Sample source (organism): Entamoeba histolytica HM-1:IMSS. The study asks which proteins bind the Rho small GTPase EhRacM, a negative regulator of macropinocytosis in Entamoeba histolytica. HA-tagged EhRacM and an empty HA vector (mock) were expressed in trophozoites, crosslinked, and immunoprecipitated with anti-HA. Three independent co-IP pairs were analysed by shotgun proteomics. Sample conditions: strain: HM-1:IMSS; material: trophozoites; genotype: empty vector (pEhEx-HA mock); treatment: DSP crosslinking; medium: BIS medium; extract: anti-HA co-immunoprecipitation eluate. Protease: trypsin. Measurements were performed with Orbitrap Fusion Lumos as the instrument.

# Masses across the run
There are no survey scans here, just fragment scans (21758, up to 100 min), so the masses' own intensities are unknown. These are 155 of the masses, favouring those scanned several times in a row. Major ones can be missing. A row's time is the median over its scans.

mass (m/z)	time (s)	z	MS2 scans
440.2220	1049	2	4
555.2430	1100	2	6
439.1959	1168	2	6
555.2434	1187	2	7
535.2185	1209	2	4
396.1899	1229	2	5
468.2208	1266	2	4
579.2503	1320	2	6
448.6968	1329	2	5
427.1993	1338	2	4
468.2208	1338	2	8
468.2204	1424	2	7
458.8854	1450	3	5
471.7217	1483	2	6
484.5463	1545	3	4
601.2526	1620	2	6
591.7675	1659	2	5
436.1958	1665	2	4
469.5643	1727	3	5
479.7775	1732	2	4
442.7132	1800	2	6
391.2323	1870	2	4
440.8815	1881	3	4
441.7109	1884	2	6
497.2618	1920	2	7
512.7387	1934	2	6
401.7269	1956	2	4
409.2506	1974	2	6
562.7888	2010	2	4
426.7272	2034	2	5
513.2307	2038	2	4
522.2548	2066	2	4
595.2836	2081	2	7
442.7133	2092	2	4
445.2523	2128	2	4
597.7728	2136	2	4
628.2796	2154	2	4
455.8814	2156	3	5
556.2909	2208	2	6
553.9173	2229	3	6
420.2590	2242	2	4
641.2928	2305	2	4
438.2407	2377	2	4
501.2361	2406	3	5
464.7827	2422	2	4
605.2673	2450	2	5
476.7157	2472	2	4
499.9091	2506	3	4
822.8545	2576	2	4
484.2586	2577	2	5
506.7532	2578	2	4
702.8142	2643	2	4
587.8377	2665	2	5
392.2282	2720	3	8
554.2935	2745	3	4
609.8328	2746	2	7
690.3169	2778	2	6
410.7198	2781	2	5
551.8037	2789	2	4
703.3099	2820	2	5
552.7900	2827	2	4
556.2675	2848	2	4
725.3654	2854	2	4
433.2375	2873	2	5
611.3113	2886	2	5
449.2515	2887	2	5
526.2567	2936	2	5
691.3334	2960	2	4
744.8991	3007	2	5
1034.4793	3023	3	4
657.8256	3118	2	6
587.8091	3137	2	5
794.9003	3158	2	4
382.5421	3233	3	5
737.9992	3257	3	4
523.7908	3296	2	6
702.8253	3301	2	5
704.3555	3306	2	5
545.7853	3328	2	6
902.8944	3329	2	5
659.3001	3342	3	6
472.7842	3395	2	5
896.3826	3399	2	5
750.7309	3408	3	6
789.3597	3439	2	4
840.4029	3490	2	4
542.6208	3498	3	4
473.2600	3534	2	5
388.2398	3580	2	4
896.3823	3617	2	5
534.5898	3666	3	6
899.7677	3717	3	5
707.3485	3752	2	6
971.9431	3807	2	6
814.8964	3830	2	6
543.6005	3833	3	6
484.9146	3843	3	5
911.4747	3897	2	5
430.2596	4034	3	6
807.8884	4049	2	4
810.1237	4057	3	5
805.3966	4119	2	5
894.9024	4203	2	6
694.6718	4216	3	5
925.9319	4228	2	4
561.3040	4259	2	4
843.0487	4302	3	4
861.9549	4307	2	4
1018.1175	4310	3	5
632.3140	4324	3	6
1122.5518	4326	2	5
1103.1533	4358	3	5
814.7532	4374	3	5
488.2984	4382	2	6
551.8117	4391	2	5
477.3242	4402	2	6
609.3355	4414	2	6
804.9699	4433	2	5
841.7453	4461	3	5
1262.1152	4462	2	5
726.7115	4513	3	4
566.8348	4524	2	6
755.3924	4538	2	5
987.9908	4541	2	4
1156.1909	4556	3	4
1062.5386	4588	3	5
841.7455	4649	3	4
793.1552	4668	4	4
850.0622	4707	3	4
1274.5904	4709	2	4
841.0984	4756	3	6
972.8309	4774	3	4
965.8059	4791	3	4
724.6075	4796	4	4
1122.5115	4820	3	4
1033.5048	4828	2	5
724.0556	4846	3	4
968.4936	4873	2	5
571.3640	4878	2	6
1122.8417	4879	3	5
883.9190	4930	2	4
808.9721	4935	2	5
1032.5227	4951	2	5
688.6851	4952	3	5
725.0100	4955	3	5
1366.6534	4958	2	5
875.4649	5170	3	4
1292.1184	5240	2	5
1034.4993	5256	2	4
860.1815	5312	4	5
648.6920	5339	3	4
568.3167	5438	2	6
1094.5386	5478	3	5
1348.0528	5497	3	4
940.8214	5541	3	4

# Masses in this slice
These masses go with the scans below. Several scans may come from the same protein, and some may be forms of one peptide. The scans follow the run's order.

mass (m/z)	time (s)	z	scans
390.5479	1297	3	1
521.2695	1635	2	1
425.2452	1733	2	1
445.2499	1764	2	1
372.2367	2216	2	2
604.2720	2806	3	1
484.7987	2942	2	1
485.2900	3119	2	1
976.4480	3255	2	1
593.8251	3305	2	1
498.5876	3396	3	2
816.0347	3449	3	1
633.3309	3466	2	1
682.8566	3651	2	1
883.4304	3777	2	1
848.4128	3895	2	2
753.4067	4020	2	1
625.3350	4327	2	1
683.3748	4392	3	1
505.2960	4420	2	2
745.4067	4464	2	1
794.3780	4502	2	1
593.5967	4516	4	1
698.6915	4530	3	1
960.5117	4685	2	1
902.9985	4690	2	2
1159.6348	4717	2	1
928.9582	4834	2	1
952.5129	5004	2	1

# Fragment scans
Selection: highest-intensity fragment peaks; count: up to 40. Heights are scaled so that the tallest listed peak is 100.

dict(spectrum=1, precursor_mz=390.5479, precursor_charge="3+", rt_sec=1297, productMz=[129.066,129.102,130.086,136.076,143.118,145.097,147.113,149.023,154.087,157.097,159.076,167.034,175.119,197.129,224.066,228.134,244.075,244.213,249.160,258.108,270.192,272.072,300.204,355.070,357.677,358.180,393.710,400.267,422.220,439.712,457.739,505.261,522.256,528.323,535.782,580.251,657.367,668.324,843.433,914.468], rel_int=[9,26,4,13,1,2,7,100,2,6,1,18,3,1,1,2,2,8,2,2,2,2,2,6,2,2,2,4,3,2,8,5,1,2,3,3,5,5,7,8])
Fragment matches:
129.102	a2
914.468	y8
457.739	y8++
843.433	y7
147.113	y1
157.097	b2
657.367	y5
130.086	y1-NH3
400.267	y3
535.782	y10++
422.220	y7++
528.323	y4
228.134	int GVA
258.108	int AGE
393.710	y6++
Proposed peptide: VGVAGEEQPRK [0.99]

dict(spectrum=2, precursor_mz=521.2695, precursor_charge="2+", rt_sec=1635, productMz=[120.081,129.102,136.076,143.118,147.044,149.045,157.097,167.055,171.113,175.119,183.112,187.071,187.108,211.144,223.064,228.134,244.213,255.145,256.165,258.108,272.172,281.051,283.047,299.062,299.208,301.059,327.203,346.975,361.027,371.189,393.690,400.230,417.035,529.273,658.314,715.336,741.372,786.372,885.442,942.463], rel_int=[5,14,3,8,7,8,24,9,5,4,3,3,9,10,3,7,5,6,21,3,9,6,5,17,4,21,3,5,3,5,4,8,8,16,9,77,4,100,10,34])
Against scan 1, the neutral mass is about 128.10 Da lighter. The peaks in common include that scan's b2. Moved by the same mass: scan 1's y3 to 272.172 (y2 here), y4 to 400.230 (y3 here), y5 to 529.273 (y4 here), y7 to 715.336 (y6 here), y8 to 786.372 (y7 here).
Fragment matches:
786.372	y7
715.336	y6
942.463	y9
157.097	b2
256.165	b3
529.273	y4
129.102	a2
885.442	y8
272.172	y2
658.314	y5
400.230	y3
143.118	int VA-CO
228.134	int GVA
255.145	y2-NH3
171.113	int VA
393.690	y7++
299.208	a4
175.119	y1
187.071	int GE
258.108	int EQ
327.203	b4
Proposed peptide: VGVAGEEQPR [0.99]

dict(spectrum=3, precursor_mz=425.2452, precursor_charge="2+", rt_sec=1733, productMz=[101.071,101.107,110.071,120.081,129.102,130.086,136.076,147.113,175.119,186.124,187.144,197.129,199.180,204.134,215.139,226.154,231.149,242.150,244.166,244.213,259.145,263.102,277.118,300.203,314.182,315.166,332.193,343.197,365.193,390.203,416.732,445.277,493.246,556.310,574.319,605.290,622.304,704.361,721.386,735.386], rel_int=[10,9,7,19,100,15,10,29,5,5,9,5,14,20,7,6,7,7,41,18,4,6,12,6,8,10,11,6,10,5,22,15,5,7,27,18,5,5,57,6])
Fragment matches:
129.102	y1-H2O
721.386	y6
147.113	y1
574.319	y5
416.732	parent-NH3++
204.134	y2
120.081	imm. F
130.086	y1-NH3
445.277	y4
277.118	int FE
332.193	y3
315.166	y3-NH3
101.071	imm. Q
101.107	a1
314.182	y3-H2O
556.310	y5-H2O
242.150	int LQ
390.203	int FEL
704.361	y6-NH3
186.124	y2-H2O
259.145	b2-NH3
Proposed peptide: KFELQGK [0.99]

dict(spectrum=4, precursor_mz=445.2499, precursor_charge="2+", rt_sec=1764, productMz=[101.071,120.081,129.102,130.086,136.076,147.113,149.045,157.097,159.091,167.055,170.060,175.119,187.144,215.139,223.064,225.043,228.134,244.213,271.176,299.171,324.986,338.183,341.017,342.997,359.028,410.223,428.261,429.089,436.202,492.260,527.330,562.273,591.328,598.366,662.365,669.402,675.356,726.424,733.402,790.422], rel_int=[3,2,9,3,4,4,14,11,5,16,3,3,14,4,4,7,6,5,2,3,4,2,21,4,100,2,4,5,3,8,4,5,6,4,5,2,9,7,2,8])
Fragment matches:
157.097	b2
129.102	a2
492.260	y4
790.422	y8
726.424	y8-CH4SO
591.328	y5
228.134	b3
662.365	y6
527.330	y5-CH4SO
598.366	y6-CH4SO
428.261	y4-CH4SO
175.119	y1
299.171	b4
669.402	y7-CH4SO
271.176	a4
733.402	y7
Proposed peptide: VGAAVVM[+15.9949]AR [0.99]

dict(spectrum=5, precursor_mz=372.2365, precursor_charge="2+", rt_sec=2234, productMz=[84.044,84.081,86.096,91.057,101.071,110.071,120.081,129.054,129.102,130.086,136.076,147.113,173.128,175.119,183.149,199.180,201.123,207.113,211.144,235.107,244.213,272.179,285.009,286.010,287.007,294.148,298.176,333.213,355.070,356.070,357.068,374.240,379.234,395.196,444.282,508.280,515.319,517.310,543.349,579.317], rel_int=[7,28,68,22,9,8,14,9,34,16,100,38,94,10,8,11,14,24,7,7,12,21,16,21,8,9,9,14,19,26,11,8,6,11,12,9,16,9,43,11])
Fragment matches:
173.128	a2
86.096	imm. L/I
543.349	y5
147.113	y1
129.102	y1-H2O
84.081	imm. K-NH3
272.179	y5++
130.086	y1-NH3
333.213	y3
201.123	b2
298.176	b3
Proposed peptide: TVPLSVK [0.50]

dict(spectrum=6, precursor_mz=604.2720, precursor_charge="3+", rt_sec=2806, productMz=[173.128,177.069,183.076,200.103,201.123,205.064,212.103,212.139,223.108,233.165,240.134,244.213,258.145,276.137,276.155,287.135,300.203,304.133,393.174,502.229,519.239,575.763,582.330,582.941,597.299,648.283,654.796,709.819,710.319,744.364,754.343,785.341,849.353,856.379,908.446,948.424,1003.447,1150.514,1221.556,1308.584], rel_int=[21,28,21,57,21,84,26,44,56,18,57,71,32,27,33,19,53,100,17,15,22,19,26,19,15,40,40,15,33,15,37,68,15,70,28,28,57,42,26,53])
Fragment matches:
304.133	b3
205.064	b2
856.379	y7
785.341	y6
200.103	int AQ
1003.447	y8
240.134	b3-CH4SO
1308.584	y11
1150.514	y9
654.796	y11++
648.283	y5
754.343	y13++
276.155	y2
710.319	y12-NH3++
258.145	y2-H2O
177.069	a2
276.137	a3
1221.556	y10
519.239	y4
582.941	parent-CH4SO+++
575.763	y9++
287.135	int AQS
393.174	y6++
502.229	y8++
709.819	y12-H2O++
744.364	b8-CH4SO
597.299	b7-CH4SO
Proposed peptide: M[+15.9949]GVAQSAFFAHENEEK [0.99]

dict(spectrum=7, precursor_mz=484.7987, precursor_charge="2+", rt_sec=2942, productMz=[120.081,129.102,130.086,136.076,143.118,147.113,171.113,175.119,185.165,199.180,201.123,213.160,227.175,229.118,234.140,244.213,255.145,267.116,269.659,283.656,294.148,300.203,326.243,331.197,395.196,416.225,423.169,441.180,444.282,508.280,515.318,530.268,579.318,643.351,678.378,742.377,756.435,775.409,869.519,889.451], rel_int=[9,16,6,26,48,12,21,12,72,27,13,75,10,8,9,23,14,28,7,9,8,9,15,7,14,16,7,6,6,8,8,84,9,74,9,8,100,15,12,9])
Fragment matches:
756.435	y7
530.268	y5
213.160	b2
643.351	y6
185.165	a2
199.180	int LL-CO
416.225	y4
326.243	b3
255.145	y2-NH3
175.119	y1
869.519	y8
227.175	int LL
Proposed peptide: VLLINGSPR [0.95]

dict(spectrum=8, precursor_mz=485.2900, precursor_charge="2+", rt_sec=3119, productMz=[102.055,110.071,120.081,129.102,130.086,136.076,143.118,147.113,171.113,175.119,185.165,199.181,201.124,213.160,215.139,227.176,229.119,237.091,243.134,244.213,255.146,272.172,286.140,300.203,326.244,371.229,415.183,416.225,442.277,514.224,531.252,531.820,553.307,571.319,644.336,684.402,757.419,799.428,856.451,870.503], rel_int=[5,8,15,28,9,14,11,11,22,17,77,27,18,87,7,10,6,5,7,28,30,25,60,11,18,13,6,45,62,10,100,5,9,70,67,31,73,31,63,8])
Fragment matches:
531.252	y5
213.160	b2
185.165	a2
757.419	y7
644.336	y6
286.140	int IN[+0.9840]G
416.225	y4
255.146	y2-NH3
199.181	int LL-CO
272.172	y2
326.244	b3
201.124	int IN[+0.9840]-CO
175.119	y1
514.224	y5-NH3
227.176	int LL
870.503	y8
229.119	int IN[+0.9840]
Proposed peptide: VLLIN[+0.9840]GSPR [0.50]; alternatively VLIIN[+0.9840]GSPR [0.50]
The sequence fits with Ile and with Leu.

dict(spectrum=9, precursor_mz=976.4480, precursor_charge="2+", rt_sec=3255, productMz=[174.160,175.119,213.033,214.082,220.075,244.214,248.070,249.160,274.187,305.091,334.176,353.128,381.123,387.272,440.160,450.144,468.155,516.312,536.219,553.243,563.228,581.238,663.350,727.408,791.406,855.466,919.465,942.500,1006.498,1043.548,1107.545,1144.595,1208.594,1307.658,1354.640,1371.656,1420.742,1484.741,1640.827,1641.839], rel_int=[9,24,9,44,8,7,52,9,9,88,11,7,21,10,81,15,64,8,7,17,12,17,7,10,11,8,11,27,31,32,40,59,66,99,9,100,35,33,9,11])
Fragment matches:
1371.656	y11
1307.658	y11-CH4SO
305.091	b3
440.160	a4
1208.594	y10
468.155	b4
1144.595	y10-CH4SO
248.070	b2
1107.545	y9
1420.742	y12-CH4SO
1484.741	y12
1043.548	y9-CH4SO
1006.498	y8
942.500	y8-CH4SO
175.119	y1
381.123	int C[+57.0215]GY
553.243	a5
581.238	b5
450.144	b4-H2O
563.228	b5-H2O
791.406	y6
919.465	y7
334.176	int GYI
1641.839	y14-CH4SO isotope
727.408	y6-CH4SO
387.272	y3
274.187	y2
1640.827	y14-CH4SO
1354.640	y11-NH3
220.075	a2
855.466	y7-CH4SO
516.312	y4
663.350	y5
Proposed peptide: SC[+57.0215]GYIYTTSQQM[+15.9949]ELVR [0.99]

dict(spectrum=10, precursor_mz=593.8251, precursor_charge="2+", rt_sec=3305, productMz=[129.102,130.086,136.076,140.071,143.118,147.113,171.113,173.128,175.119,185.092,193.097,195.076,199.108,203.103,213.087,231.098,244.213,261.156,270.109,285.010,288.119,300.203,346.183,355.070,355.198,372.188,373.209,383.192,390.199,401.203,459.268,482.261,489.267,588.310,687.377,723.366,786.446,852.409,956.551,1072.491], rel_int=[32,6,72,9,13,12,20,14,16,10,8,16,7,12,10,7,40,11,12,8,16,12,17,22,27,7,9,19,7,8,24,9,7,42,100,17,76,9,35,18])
Fragment matches:
687.377	y6
786.446	y7
588.310	y5
956.551	y9
459.268	y4
171.113	int GL
383.192	b4-H2O
346.183	y3
175.119	y1
288.119	b3
143.118	int GL-CO
203.103	a2
270.109	b3-H2O
213.087	b2-H2O
373.209	a4
482.261	b5-H2O
401.203	b4
231.098	b2
Proposed peptide: ETGLVVEIGNR [0.99]

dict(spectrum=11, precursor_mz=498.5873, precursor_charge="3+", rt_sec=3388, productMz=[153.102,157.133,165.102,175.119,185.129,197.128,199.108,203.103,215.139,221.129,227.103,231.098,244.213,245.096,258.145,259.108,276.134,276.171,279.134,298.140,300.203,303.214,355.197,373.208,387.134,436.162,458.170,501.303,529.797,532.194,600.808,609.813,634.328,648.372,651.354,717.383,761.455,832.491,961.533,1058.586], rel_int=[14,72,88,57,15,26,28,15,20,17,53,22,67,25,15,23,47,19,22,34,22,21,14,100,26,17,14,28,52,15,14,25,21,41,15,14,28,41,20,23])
Fragment matches:
373.208	y3
529.797	y9++
276.134	b2
648.372	y5
832.491	y7
298.140	int PEA
501.303	y4
761.455	y6
387.134	int C[+57.0215]PE
1058.586	y9
259.108	b2-NH3
961.533	y8
436.162	b3
258.145	y2-H2O
458.170	int C[+57.0215]PEA
355.197	y3-H2O
Proposed peptide: FQC[+57.0215]PEALFKPEK [0.99]

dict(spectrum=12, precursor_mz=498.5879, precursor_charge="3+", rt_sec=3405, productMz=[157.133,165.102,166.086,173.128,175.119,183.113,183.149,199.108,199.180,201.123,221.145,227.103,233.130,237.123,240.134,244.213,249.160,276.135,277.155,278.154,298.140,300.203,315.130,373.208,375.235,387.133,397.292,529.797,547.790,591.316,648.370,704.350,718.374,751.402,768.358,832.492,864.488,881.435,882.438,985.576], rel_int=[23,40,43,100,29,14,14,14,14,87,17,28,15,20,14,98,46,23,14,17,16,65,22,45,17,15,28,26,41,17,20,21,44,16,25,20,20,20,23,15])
The same precursor as scan 11 and at about the same time. The peaks in common include that scan's b2, y3, y5, y7 and y9++.
Fragment matches:
373.208	y3
529.797	y9++
276.135	b2
832.492	y7
648.370	y5
Proposed peptide: FQC[+57.0215]PEALFKPEK [0.90]

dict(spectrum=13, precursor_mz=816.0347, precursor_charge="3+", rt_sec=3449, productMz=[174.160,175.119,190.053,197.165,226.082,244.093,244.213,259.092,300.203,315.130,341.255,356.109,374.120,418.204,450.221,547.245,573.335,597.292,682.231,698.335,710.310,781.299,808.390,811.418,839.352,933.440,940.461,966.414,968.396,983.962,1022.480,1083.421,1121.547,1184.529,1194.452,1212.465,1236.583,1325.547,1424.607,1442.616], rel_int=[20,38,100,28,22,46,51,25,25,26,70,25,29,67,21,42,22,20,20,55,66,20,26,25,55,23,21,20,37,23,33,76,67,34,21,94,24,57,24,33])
Fragment matches:
1212.465	y10
1083.421	y9
341.255	b3
418.204	y4
1121.547	b9
710.310	y6
1325.547	y11
839.352	y7
244.093	int EGG
547.245	y5
175.119	y1
968.396	y8
1022.480	b8
374.120	int EDE
356.109	int EDE-H2O
259.092	int EE
1424.607	y12
226.082	int EGG-H2O
1194.452	y10-H2O
682.231	int PTC[+57.0215]YC[+57.0215]
781.299	int PTC[+57.0215]YC[+57.0215]V
Proposed peptide: KVIPTC[+57.0215]YC[+57.0215]VIEDEEYEGGER [0.99]

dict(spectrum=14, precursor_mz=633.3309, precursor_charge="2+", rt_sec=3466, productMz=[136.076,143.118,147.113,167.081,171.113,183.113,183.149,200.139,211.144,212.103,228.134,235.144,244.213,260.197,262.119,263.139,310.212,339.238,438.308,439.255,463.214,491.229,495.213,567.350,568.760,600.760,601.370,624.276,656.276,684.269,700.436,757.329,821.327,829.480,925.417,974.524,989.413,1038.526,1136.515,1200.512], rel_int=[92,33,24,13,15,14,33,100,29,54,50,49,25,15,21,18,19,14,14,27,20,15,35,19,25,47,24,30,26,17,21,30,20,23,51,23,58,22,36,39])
Fragment matches:
200.139	a2
228.134	b2
147.113	y1
974.524	y9-CH4SO
1038.526	y9
260.197	y2
Proposed peptide: NLAENM[+15.9949]AFVLK [0.90]
Likely interfering peptide: YVKPIVEFGGIEPNPAHETC[+57.0215]M[+15.9949]K/4 at m/z 633.81, with b2 263.139, b5 601.370, y5 684.269, b6 700.436, y6 821.327, b7 829.480, y8 989.413, y10 1200.512

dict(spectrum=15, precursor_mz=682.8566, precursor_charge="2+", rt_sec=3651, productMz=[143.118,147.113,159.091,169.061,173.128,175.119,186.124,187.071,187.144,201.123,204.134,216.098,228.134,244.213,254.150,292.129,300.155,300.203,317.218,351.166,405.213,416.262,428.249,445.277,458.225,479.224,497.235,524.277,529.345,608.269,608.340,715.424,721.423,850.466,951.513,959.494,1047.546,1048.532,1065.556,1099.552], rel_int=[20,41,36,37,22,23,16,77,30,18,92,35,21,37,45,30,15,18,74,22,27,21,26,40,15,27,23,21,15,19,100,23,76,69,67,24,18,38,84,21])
Fragment matches:
608.340	y5
204.134	y2
1065.556	y9
187.071	b2
721.423	y6
317.218	y3
850.466	y7
951.513	y8
147.113	y1
445.277	y4
1048.532	y9-NH3
169.061	b2-H2O
216.098	int NT
292.129	int YQ
405.213	int IYQ
428.249	y4-NH3
497.235	b5-H2O
524.277	y9-H2O++
228.134	int IN
1047.546	y9-H2O
186.124	y2-H2O
458.225	int INTE
300.155	b3
Proposed peptide: EGINTEIYQLGK [0.99]
Likely interfering peptide: VTGM[+15.9949]DEWLLQR/2 at m/z 682.34, with y1 175.119, b2 201.123, y3 416.262, y4 529.345, y5 715.424, y7 959.494

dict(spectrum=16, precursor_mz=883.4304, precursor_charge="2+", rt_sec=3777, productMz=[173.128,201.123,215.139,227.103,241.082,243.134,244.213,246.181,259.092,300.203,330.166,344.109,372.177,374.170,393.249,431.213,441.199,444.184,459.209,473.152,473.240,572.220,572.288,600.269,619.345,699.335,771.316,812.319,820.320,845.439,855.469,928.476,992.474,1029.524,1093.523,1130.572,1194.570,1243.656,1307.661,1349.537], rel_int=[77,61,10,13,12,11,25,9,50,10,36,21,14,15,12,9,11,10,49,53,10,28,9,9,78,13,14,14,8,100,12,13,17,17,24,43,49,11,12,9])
Fragment matches:
845.439	y7
619.345	y5
173.128	a2
201.123	b2
259.092	int EE
459.209	b4
1194.570	y10
1130.572	y10-CH4SO
330.166	b3
1093.523	y9
992.474	y8
1029.524	y9-CH4SO
374.170	int PEF
372.177	int LEE
227.103	int PE
928.476	y8-CH4SO
699.335	int PEPEFV
1307.661	y11
393.249	y3
241.082	int EE-H2O
1243.656	y11-CH4SO
441.199	b4-H2O
243.134	int LE
215.139	int IT
473.240	int PEFV
246.181	y2
600.269	int PEPEF
572.288	b5
431.213	a4
Proposed peptide: SLEEITTM[+15.9949]PEPEFVK [0.99]

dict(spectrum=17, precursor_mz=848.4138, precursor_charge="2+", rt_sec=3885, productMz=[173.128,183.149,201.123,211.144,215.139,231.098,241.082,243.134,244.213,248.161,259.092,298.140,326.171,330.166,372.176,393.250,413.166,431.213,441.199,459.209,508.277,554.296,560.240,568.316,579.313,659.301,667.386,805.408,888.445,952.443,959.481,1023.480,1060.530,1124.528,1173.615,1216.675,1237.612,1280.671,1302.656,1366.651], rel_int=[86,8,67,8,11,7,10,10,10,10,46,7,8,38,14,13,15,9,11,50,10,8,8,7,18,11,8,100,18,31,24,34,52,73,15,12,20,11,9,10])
Fragment matches:
805.408	y7
173.128	a2
1124.528	y10
201.123	b2
1060.530	y10-CH4SO
459.209	b4
259.092	int EE
330.166	b3
1023.480	y9
952.443	y8
959.481	y9-CH4SO
1237.612	y11
579.313	y5
888.445	y8-CH4SO
1173.615	y11-CH4SO
413.166	int PEAD
372.176	int LEE
393.250	y3
441.199	b4-H2O
659.301	int PEADFV
215.139	int IT
508.277	y4
241.082	int EE-H2O
243.134	int LE
1366.651	y12
1302.656	y12-CH4SO
431.213	a4
231.098	int EE-CO
298.140	int PEA
Proposed peptide: SLEEITAM[+15.9949]PEADFVK [0.99]

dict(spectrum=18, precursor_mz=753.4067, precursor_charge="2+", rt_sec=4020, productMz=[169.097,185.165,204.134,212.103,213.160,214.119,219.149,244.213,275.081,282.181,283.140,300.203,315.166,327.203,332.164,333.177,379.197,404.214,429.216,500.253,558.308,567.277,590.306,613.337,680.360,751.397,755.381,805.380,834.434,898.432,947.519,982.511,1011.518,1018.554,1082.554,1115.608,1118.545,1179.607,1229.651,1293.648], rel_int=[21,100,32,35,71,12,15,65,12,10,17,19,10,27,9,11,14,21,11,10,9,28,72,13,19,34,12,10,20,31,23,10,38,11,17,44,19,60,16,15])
Fragment matches:
185.165	a2
590.306	y11++
213.160	b2
1179.607	y11
1115.608	y11-CH4SO
1011.518	y9
212.103	int NP
751.397	y7
204.134	y2
898.432	y8
567.277	y5
327.203	b3
947.519	y9-CH4SO
169.097	int PA
404.214	y4
834.434	y8-CH4SO
680.360	y6
1082.554	y10
283.140	int NPA
1229.651	y12-CH4SO
1293.648	y12
613.337	int PALM[+15.9949]AL
214.119	int VN
333.177	y3
1018.554	y10-CH4SO
429.216	int PALM[+15.9949]
315.166	y3-H2O
282.181	int PAL
500.253	int PALM[+15.9949]A
332.164	int ALM[+15.9949]
558.308	y11-CH4SO++
Proposed peptide: IVNPALM[+15.9949]ALYAEGK [0.99]

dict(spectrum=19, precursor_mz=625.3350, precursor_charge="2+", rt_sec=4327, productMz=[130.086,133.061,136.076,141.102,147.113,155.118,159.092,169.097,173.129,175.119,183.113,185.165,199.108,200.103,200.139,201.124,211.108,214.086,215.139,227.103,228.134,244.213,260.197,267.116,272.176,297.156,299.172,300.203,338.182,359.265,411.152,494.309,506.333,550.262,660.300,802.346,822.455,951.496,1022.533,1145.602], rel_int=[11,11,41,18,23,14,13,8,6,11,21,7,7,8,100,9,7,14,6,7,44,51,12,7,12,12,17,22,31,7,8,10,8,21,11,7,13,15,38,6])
Relative to scan 14, the neutral mass is about 15.99 Da lighter. The peaks in common include scan 14's b2, y1 and y2. Shifted by that mass: that scan's y9 to 1022.533.
Fragment matches:
200.139	a2
228.134	b2
1022.533	y9
147.113	y1
299.172	b3
951.496	y8
822.455	y7
260.197	y2
130.086	y1-NH3
506.333	y4
211.108	b2-NH3
359.265	y3
Proposed peptide: NLAENMAFVLK [0.99]

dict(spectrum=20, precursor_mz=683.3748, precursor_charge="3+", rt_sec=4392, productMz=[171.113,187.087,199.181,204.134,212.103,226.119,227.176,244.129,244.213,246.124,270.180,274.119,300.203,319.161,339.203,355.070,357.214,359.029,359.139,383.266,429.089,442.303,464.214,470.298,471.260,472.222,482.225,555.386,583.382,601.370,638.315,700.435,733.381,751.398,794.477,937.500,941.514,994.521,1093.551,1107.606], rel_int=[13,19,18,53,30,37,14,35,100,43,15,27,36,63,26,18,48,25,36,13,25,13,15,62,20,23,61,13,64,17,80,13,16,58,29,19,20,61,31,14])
Fragment matches:
638.315	y6
583.382	b5
319.161	y3
470.298	b4
482.225	y4
994.521	y10
751.398	y7
204.134	y2
357.214	b3
226.119	b2-H2O
359.139	int PNM[+15.9949]
244.129	b2
212.103	int PN
794.477	b7
339.203	b3-H2O
472.222	int LPNM[+15.9949]
471.260	b8++
941.514	b8
937.500	y9
199.181	int II-CO
270.180	int VIG
464.214	y4-H2O
1107.606	y11
227.176	int II
555.386	a5
171.113	int IG
442.303	a4
Proposed peptide: DKIILPNM[+15.9949]IGSVIGVYN[+0.9840]GK [0.99]

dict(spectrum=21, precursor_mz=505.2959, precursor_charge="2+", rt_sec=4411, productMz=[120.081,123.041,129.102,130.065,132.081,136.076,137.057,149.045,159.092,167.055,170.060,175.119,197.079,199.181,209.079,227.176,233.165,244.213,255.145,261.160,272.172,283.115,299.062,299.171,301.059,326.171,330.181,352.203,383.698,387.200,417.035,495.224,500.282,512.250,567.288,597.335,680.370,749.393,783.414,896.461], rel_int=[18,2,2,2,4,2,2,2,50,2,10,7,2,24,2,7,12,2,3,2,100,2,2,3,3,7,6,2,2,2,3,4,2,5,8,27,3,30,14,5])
Fragment matches:
272.172	y2
159.092	imm. W
597.335	y5
199.181	a2
783.414	y6
227.176	b2
326.171	int PLD
175.119	y1
512.250	int WPLD
299.171	y5++
255.145	y2-NH3
500.282	y4
383.698	y6-NH3++
387.200	y3
Proposed peptide: LIWPLDPR [0.99]

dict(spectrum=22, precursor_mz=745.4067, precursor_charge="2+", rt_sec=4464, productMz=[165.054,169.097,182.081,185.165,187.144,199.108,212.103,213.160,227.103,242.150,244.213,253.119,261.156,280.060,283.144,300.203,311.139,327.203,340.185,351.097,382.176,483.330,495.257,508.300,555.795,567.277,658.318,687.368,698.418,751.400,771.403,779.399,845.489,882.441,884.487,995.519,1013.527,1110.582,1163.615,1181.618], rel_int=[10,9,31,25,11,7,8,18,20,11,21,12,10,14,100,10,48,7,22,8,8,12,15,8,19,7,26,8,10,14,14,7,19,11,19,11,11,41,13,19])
Against scan 18, this peptide measures about 16.00 Da lighter. Recurring here: that scan's b2, b3, y5 and y7. Moved by the same mass: that scan's y8 to 882.441, y9 to 995.519, y11 to 1163.615.
Fragment matches:
185.165	a2
213.160	b2
751.400	y7
1163.615	y11
882.441	y8
995.519	y9
327.203	b3
567.277	y5
Proposed peptide: IVNPALMALYAEGK [0.90]

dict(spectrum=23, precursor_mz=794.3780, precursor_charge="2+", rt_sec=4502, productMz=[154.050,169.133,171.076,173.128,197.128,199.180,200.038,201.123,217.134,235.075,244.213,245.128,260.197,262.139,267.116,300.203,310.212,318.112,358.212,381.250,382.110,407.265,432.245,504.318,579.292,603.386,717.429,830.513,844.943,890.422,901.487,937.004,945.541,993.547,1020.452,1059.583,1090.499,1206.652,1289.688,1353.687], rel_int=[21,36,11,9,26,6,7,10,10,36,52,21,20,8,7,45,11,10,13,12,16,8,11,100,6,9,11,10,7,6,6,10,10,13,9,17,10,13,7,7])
Fragment matches:
504.318	y4
235.075	b2
260.197	y2
1059.583	y9
382.110	b3
358.212	int PFL
1206.652	y10
171.076	b2-CH4SO
717.429	y6
318.112	b3-CH4SO
945.541	y8
830.513	y7
603.386	y5
1020.452	b9-CH4SO
407.265	y3
1289.688	y11-CH4SO
1353.687	y11
Proposed peptide: SM[+15.9949]M[+15.9949]FNDLNVPFLK [0.99]

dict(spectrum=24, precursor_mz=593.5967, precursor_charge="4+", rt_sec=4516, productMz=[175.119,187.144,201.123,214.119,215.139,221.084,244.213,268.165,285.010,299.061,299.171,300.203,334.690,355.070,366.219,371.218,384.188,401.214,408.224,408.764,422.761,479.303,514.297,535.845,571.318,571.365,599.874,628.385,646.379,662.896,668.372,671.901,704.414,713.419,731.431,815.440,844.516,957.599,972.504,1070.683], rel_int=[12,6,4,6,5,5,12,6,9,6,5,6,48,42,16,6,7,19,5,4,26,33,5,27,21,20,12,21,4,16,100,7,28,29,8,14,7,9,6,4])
Fragment matches:
668.372	y6
334.690	y6++
479.303	b8++
713.419	b6-H2O
535.845	b9++
422.761	b7++
571.318	y5
628.385	b12++
571.365	b10++
401.214	y3
662.896	b13-H2O++
366.219	b6++
815.440	y7
175.119	y1
599.874	b11++
957.599	b8
731.431	b6
844.516	b7
384.188	y3-NH3
671.901	b13++
187.144	int TL-CO
268.165	int PGL
408.224	y7++
514.297	y4
299.171	int LAGG
215.139	int TL
1070.683	b9
Proposed peptide: RPLLNHIILAGGSTLFPGLPER [0.99]

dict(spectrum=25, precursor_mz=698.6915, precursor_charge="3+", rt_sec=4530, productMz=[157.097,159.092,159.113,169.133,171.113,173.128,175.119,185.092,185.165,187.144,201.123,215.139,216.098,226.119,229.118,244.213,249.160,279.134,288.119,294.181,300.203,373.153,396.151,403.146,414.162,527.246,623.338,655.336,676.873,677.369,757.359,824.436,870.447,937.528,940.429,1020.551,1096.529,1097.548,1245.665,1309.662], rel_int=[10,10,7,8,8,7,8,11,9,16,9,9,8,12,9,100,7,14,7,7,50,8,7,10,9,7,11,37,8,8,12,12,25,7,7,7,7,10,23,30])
Fragment matches:
655.336	y10++
1309.662	y10
1245.665	y10-CH4SO
824.436	y6
623.338	y10-CH4SO++
157.097	b2
677.369	y5
1020.551	y8-CH4SO
937.528	y7
Proposed peptide: VGIDTEGLPQM[+15.9949]IFEC[+57.0215]IKK [0.90]

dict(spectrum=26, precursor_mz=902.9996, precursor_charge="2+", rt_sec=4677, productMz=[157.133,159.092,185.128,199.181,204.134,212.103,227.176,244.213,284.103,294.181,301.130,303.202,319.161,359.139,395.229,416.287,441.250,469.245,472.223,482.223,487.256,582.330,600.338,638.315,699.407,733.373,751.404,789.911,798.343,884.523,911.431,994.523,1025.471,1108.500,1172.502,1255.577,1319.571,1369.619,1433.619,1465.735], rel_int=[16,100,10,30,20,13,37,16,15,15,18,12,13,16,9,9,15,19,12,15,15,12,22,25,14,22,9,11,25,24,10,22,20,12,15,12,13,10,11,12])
Relative to scan 20, this peptide measures about 243.12 Da lighter. Recurring here: scan 20's y2, y3, y4, y6, y7 and y10. Shifted by that mass: that scan's b4 to 227.176 (b2 here).
Fragment matches:
227.176	b2
199.181	a2
638.315	y6
733.373	y14++
994.523	y10
204.134	y2
359.139	int PNM[+15.9949]
482.223	y4
319.161	y3
1465.735	y14
472.223	int LPNM[+15.9949]
789.911	y15++
751.404	y7
Proposed peptide: IILPNM[+15.9949]IGSVIGVYN[+0.9840]GK [0.99]

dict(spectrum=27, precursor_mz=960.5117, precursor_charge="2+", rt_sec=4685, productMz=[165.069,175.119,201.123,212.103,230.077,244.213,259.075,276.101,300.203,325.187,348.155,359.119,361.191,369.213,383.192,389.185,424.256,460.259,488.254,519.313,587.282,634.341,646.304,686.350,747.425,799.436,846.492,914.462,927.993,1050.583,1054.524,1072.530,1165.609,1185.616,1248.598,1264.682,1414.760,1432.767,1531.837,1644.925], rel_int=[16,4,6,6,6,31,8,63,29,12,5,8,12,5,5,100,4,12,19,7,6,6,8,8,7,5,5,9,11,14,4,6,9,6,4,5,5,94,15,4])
Fragment matches:
389.185	b3
1432.767	y14
276.101	b2
488.254	b4
1531.837	y15
1050.583	y10
361.191	a3
325.187	b3-CH4SO
460.259	a4
1165.609	y11
259.075	b2-NH3
747.425	y7
519.313	y5
212.103	b2-CH4SO
587.282	int PAVDGF
634.341	y6
1264.682	y12
846.492	y8
1414.760	y14-H2O
383.192	int PAVD
424.256	b4-CH4SO
1644.925	y16
Proposed peptide: M[+15.9949]QIVPAVDGFVIDSAITK [0.99]

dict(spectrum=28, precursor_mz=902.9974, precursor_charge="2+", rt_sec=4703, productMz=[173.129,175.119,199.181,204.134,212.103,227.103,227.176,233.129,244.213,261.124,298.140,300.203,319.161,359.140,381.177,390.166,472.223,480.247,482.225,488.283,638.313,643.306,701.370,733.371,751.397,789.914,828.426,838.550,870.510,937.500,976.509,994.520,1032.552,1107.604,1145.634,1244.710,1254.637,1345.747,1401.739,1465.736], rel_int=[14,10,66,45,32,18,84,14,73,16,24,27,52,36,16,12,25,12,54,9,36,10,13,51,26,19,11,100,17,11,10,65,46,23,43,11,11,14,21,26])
The same precursor as scan 26 and at about the same time. Recurring here: scan 26's y3, y4, y6, y7, y10, y14, y14++ and y15++.
Fragment matches:
227.176	b2
199.181	a2
994.520	y10
482.225	y4
319.161	y3
733.371	y14++
204.134	y2
359.140	int PNM[+15.9949]
638.313	y6
212.103	int PN
751.397	y7
1465.736	y14
472.223	int LPNM[+15.9949]
1107.604	y11
1401.739	y14-CH4SO
789.914	y15++
701.370	y14-CH4SO++
937.500	y9
1254.637	y12
976.509	y10-H2O
Proposed peptide: IILPNM[+15.9949]IGSVIGVYN[+0.9840]GK [0.99]

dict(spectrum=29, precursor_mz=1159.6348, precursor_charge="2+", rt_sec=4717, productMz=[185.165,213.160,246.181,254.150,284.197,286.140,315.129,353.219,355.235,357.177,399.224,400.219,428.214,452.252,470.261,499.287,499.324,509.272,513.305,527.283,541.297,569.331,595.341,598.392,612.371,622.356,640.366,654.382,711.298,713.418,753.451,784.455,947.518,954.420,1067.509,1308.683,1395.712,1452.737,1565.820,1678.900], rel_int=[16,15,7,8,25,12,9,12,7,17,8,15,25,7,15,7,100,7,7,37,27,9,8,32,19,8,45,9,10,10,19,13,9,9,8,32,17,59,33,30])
Fragment matches:
499.324	y5
1452.737	y14
640.366	b7
527.283	b6
1565.820	y15
598.392	y6
1308.683	y12
1678.900	y16
284.197	b3
753.451	b8
612.371	a7
357.177	int VAAD
1395.712	y13
185.165	a2
213.160	b2
470.261	b5
784.455	y8
286.140	int DGI
353.219	int VPGV
711.298	int PTYYAD
713.418	y7
947.518	y9
315.129	int AADG
399.224	int DGII
622.356	b7-H2O
254.150	int VPG
452.252	b5-H2O
246.181	y2
509.272	b6-H2O
355.235	b4
499.287	a6
Proposed peptide: IVAADGIIIGSPTYYADVPGVVK [0.99]

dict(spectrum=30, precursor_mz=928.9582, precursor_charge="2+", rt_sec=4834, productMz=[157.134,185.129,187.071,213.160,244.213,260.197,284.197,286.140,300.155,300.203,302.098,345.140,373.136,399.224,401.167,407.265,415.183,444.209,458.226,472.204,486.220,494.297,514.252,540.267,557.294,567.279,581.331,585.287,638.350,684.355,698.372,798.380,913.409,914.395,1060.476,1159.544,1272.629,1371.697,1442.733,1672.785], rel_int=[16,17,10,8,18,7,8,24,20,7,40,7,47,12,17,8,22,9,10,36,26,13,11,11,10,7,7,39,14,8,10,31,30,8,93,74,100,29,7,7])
Fragment matches:
1272.629	y11
1060.476	y9
1159.544	y10
373.136	int ADDA
302.098	int ADD
585.287	b6
798.380	y7
913.409	y8
1371.697	y12
486.220	b5
286.140	int DAV
415.183	b4
300.155	b3
185.129	b2
401.167	int DDAV
157.134	a2
638.350	y6
494.297	y4
399.224	int DAVL
458.226	a5
698.372	b7
187.071	int AD
557.294	a6
213.160	int VL
407.265	y3
284.197	int AVL
1442.733	y13
260.197	y2
581.331	y5
1672.785	y15
567.279	b6-H2O
Proposed peptide: IADDAVLVFDC[+57.0215]GSSFIK [0.99]

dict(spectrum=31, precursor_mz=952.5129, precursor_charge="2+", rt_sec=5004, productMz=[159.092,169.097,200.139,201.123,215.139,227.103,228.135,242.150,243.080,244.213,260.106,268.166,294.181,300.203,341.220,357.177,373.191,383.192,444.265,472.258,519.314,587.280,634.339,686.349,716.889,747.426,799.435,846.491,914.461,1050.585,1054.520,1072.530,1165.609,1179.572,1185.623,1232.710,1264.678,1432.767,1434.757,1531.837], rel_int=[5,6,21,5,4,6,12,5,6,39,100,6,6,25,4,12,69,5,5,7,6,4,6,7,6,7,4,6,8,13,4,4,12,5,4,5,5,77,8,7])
Relative to scan 27, the neutral mass is about 16.00 Da lighter. The peaks in common include scan 27's y6, y7, y8, y10, y11, y12, y14 and y15. Moved by the same mass: that scan's b2 to 260.106, b3 to 373.191, b4 to 472.258.
Fragment matches:
260.106	b2
1432.767	y14
373.191	b3
1050.585	y10
1165.609	y11
1531.837	y15
472.258	b4
747.426	y7
268.166	int VPA
169.097	int PA
243.080	b2-NH3
716.889	y14++
519.314	y5
634.339	y6
846.491	y8
1264.678	y12
383.192	int PAVD
242.150	int QI
444.265	a4
587.280	int PAVDGF
341.220	int QIV
215.139	int IT
Proposed peptide: MQIVPAVDGFVIDSAITK [0.99]

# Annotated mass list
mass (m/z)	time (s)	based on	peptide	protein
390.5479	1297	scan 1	VGVAGEEQPRK	Actin, putative (C4M2X6)
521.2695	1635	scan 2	VGVAGEEQPR	Actin, putative (C4M2X6)
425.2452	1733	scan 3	KFELQGK	40S ribosomal protein S15, putative (C4M0C6)
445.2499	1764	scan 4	VGAAVVM[+15.9949]AR	Iron-sulfur flavoprotein, putative (C4M3J0)
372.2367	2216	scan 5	TVPLSVK (uncertain)	Iron-sulfur flavoprotein, putative (C4M3J0), if the peptide is right
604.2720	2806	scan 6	M[+15.9949]GVAQSAFFAHENEEK	Actin, putative (C4M2X6)
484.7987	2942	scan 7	VLLINGSPR	Iron-sulfur flavoprotein, putative (C4M3J0)
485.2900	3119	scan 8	VLLIN[+0.9840]GSPR (I or L uncertain)	Iron-sulfur flavoprotein, putative (C4M3J0)
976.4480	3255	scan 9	SC[+57.0215]GYIYTTSQQM[+15.9949]ELVR	Actin, putative (C4M2X6)
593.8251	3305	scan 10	ETGLVVEIGNR	Actin, putative (C4M2X6)
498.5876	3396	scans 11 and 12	FQC[+57.0215]PEALFKPEK	Actin, putative (C4M2X6)
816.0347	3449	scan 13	KVIPTC[+57.0215]YC[+57.0215]VIEDEEYEGGER	Actin, putative (C4M2X6)
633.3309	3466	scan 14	NLAENM[+15.9949]AFVLK	Iron-sulfur flavoprotein, putative (C4M3J0)
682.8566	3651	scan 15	EGINTEIYQLGK	Iron-sulfur flavoprotein, putative (C4M3J0)
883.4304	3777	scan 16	SLEEITTM[+15.9949]PEPEFVK	a variant or close relative of 40S ribosomal protein S15, putative (C4M0C6)
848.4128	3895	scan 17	SLEEITAM[+15.9949]PEADFVK	40S ribosomal protein S15, putative (C4M0C6)
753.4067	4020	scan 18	IVNPALM[+15.9949]ALYAEGK	Actin, putative (C4M2X6)
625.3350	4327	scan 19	NLAENMAFVLK	Iron-sulfur flavoprotein, putative (C4M3J0)
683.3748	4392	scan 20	DKIILPNM[+15.9949]IGSVIGVYN[+0.9840]GK	40S ribosomal protein S15, putative (C4M0C6)
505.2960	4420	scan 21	LIWPLDPR	Actin, putative (C4M2X6)
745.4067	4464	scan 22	IVNPALMALYAEGK	Actin, putative (C4M2X6)
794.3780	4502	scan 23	SM[+15.9949]M[+15.9949]FNDLNVPFLK	Actin, putative (C4M2X6)
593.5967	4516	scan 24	RPLLNHIILAGGSTLFPGLPER	Actin, putative (C4M2X6)
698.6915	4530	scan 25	VGIDTEGLPQM[+15.9949]IFEC[+57.0215]IKK	Actin, putative (C4M2X6)
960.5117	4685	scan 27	M[+15.9949]QIVPAVDGFVIDSAITK	Actin, putative (C4M2X6)
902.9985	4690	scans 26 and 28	IILPNM[+15.9949]IGSVIGVYN[+0.9840]GK	40S ribosomal protein S15, putative (C4M0C6)
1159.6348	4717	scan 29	IVAADGIIIGSPTYYADVPGVVK	Iron-sulfur flavoprotein, putative (C4M3J0)
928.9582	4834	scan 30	IADDAVLVFDC[+57.0215]GSSFIK	Actin, putative (C4M2X6)
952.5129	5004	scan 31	MQIVPAVDGFVIDSAITK	Actin, putative (C4M2X6)

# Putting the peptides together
- Scans 1, 2, 6, 9, 10, 11, 12, 13, 18, 21, 22, 23, 24, 25, 27, 30 and 31: 14 peptides of Actin, putative (EHI_048630, C4M2X6). These scans cover residues 328-343, 351-397, 411-418, 466-521, 539-554, 598-627 and 634-655 of its 713 residues.
- Scans 3, 16, 17, 20, 26 and 28: 5 peptides of 40S ribosomal protein S15, putative (EHI_064570, C4M0C6) or of its close relatives.
- Scans 4, 7, 8, 14, 15, 19 and 29: 5 peptides of Iron-sulfur flavoprotein, putative (EHI_138480, C4M3J0). These scans cover residues 7-15, 34-45, 77-99, 119-127 and 181-191 of its 195 residues. Scan 5 may belong here too.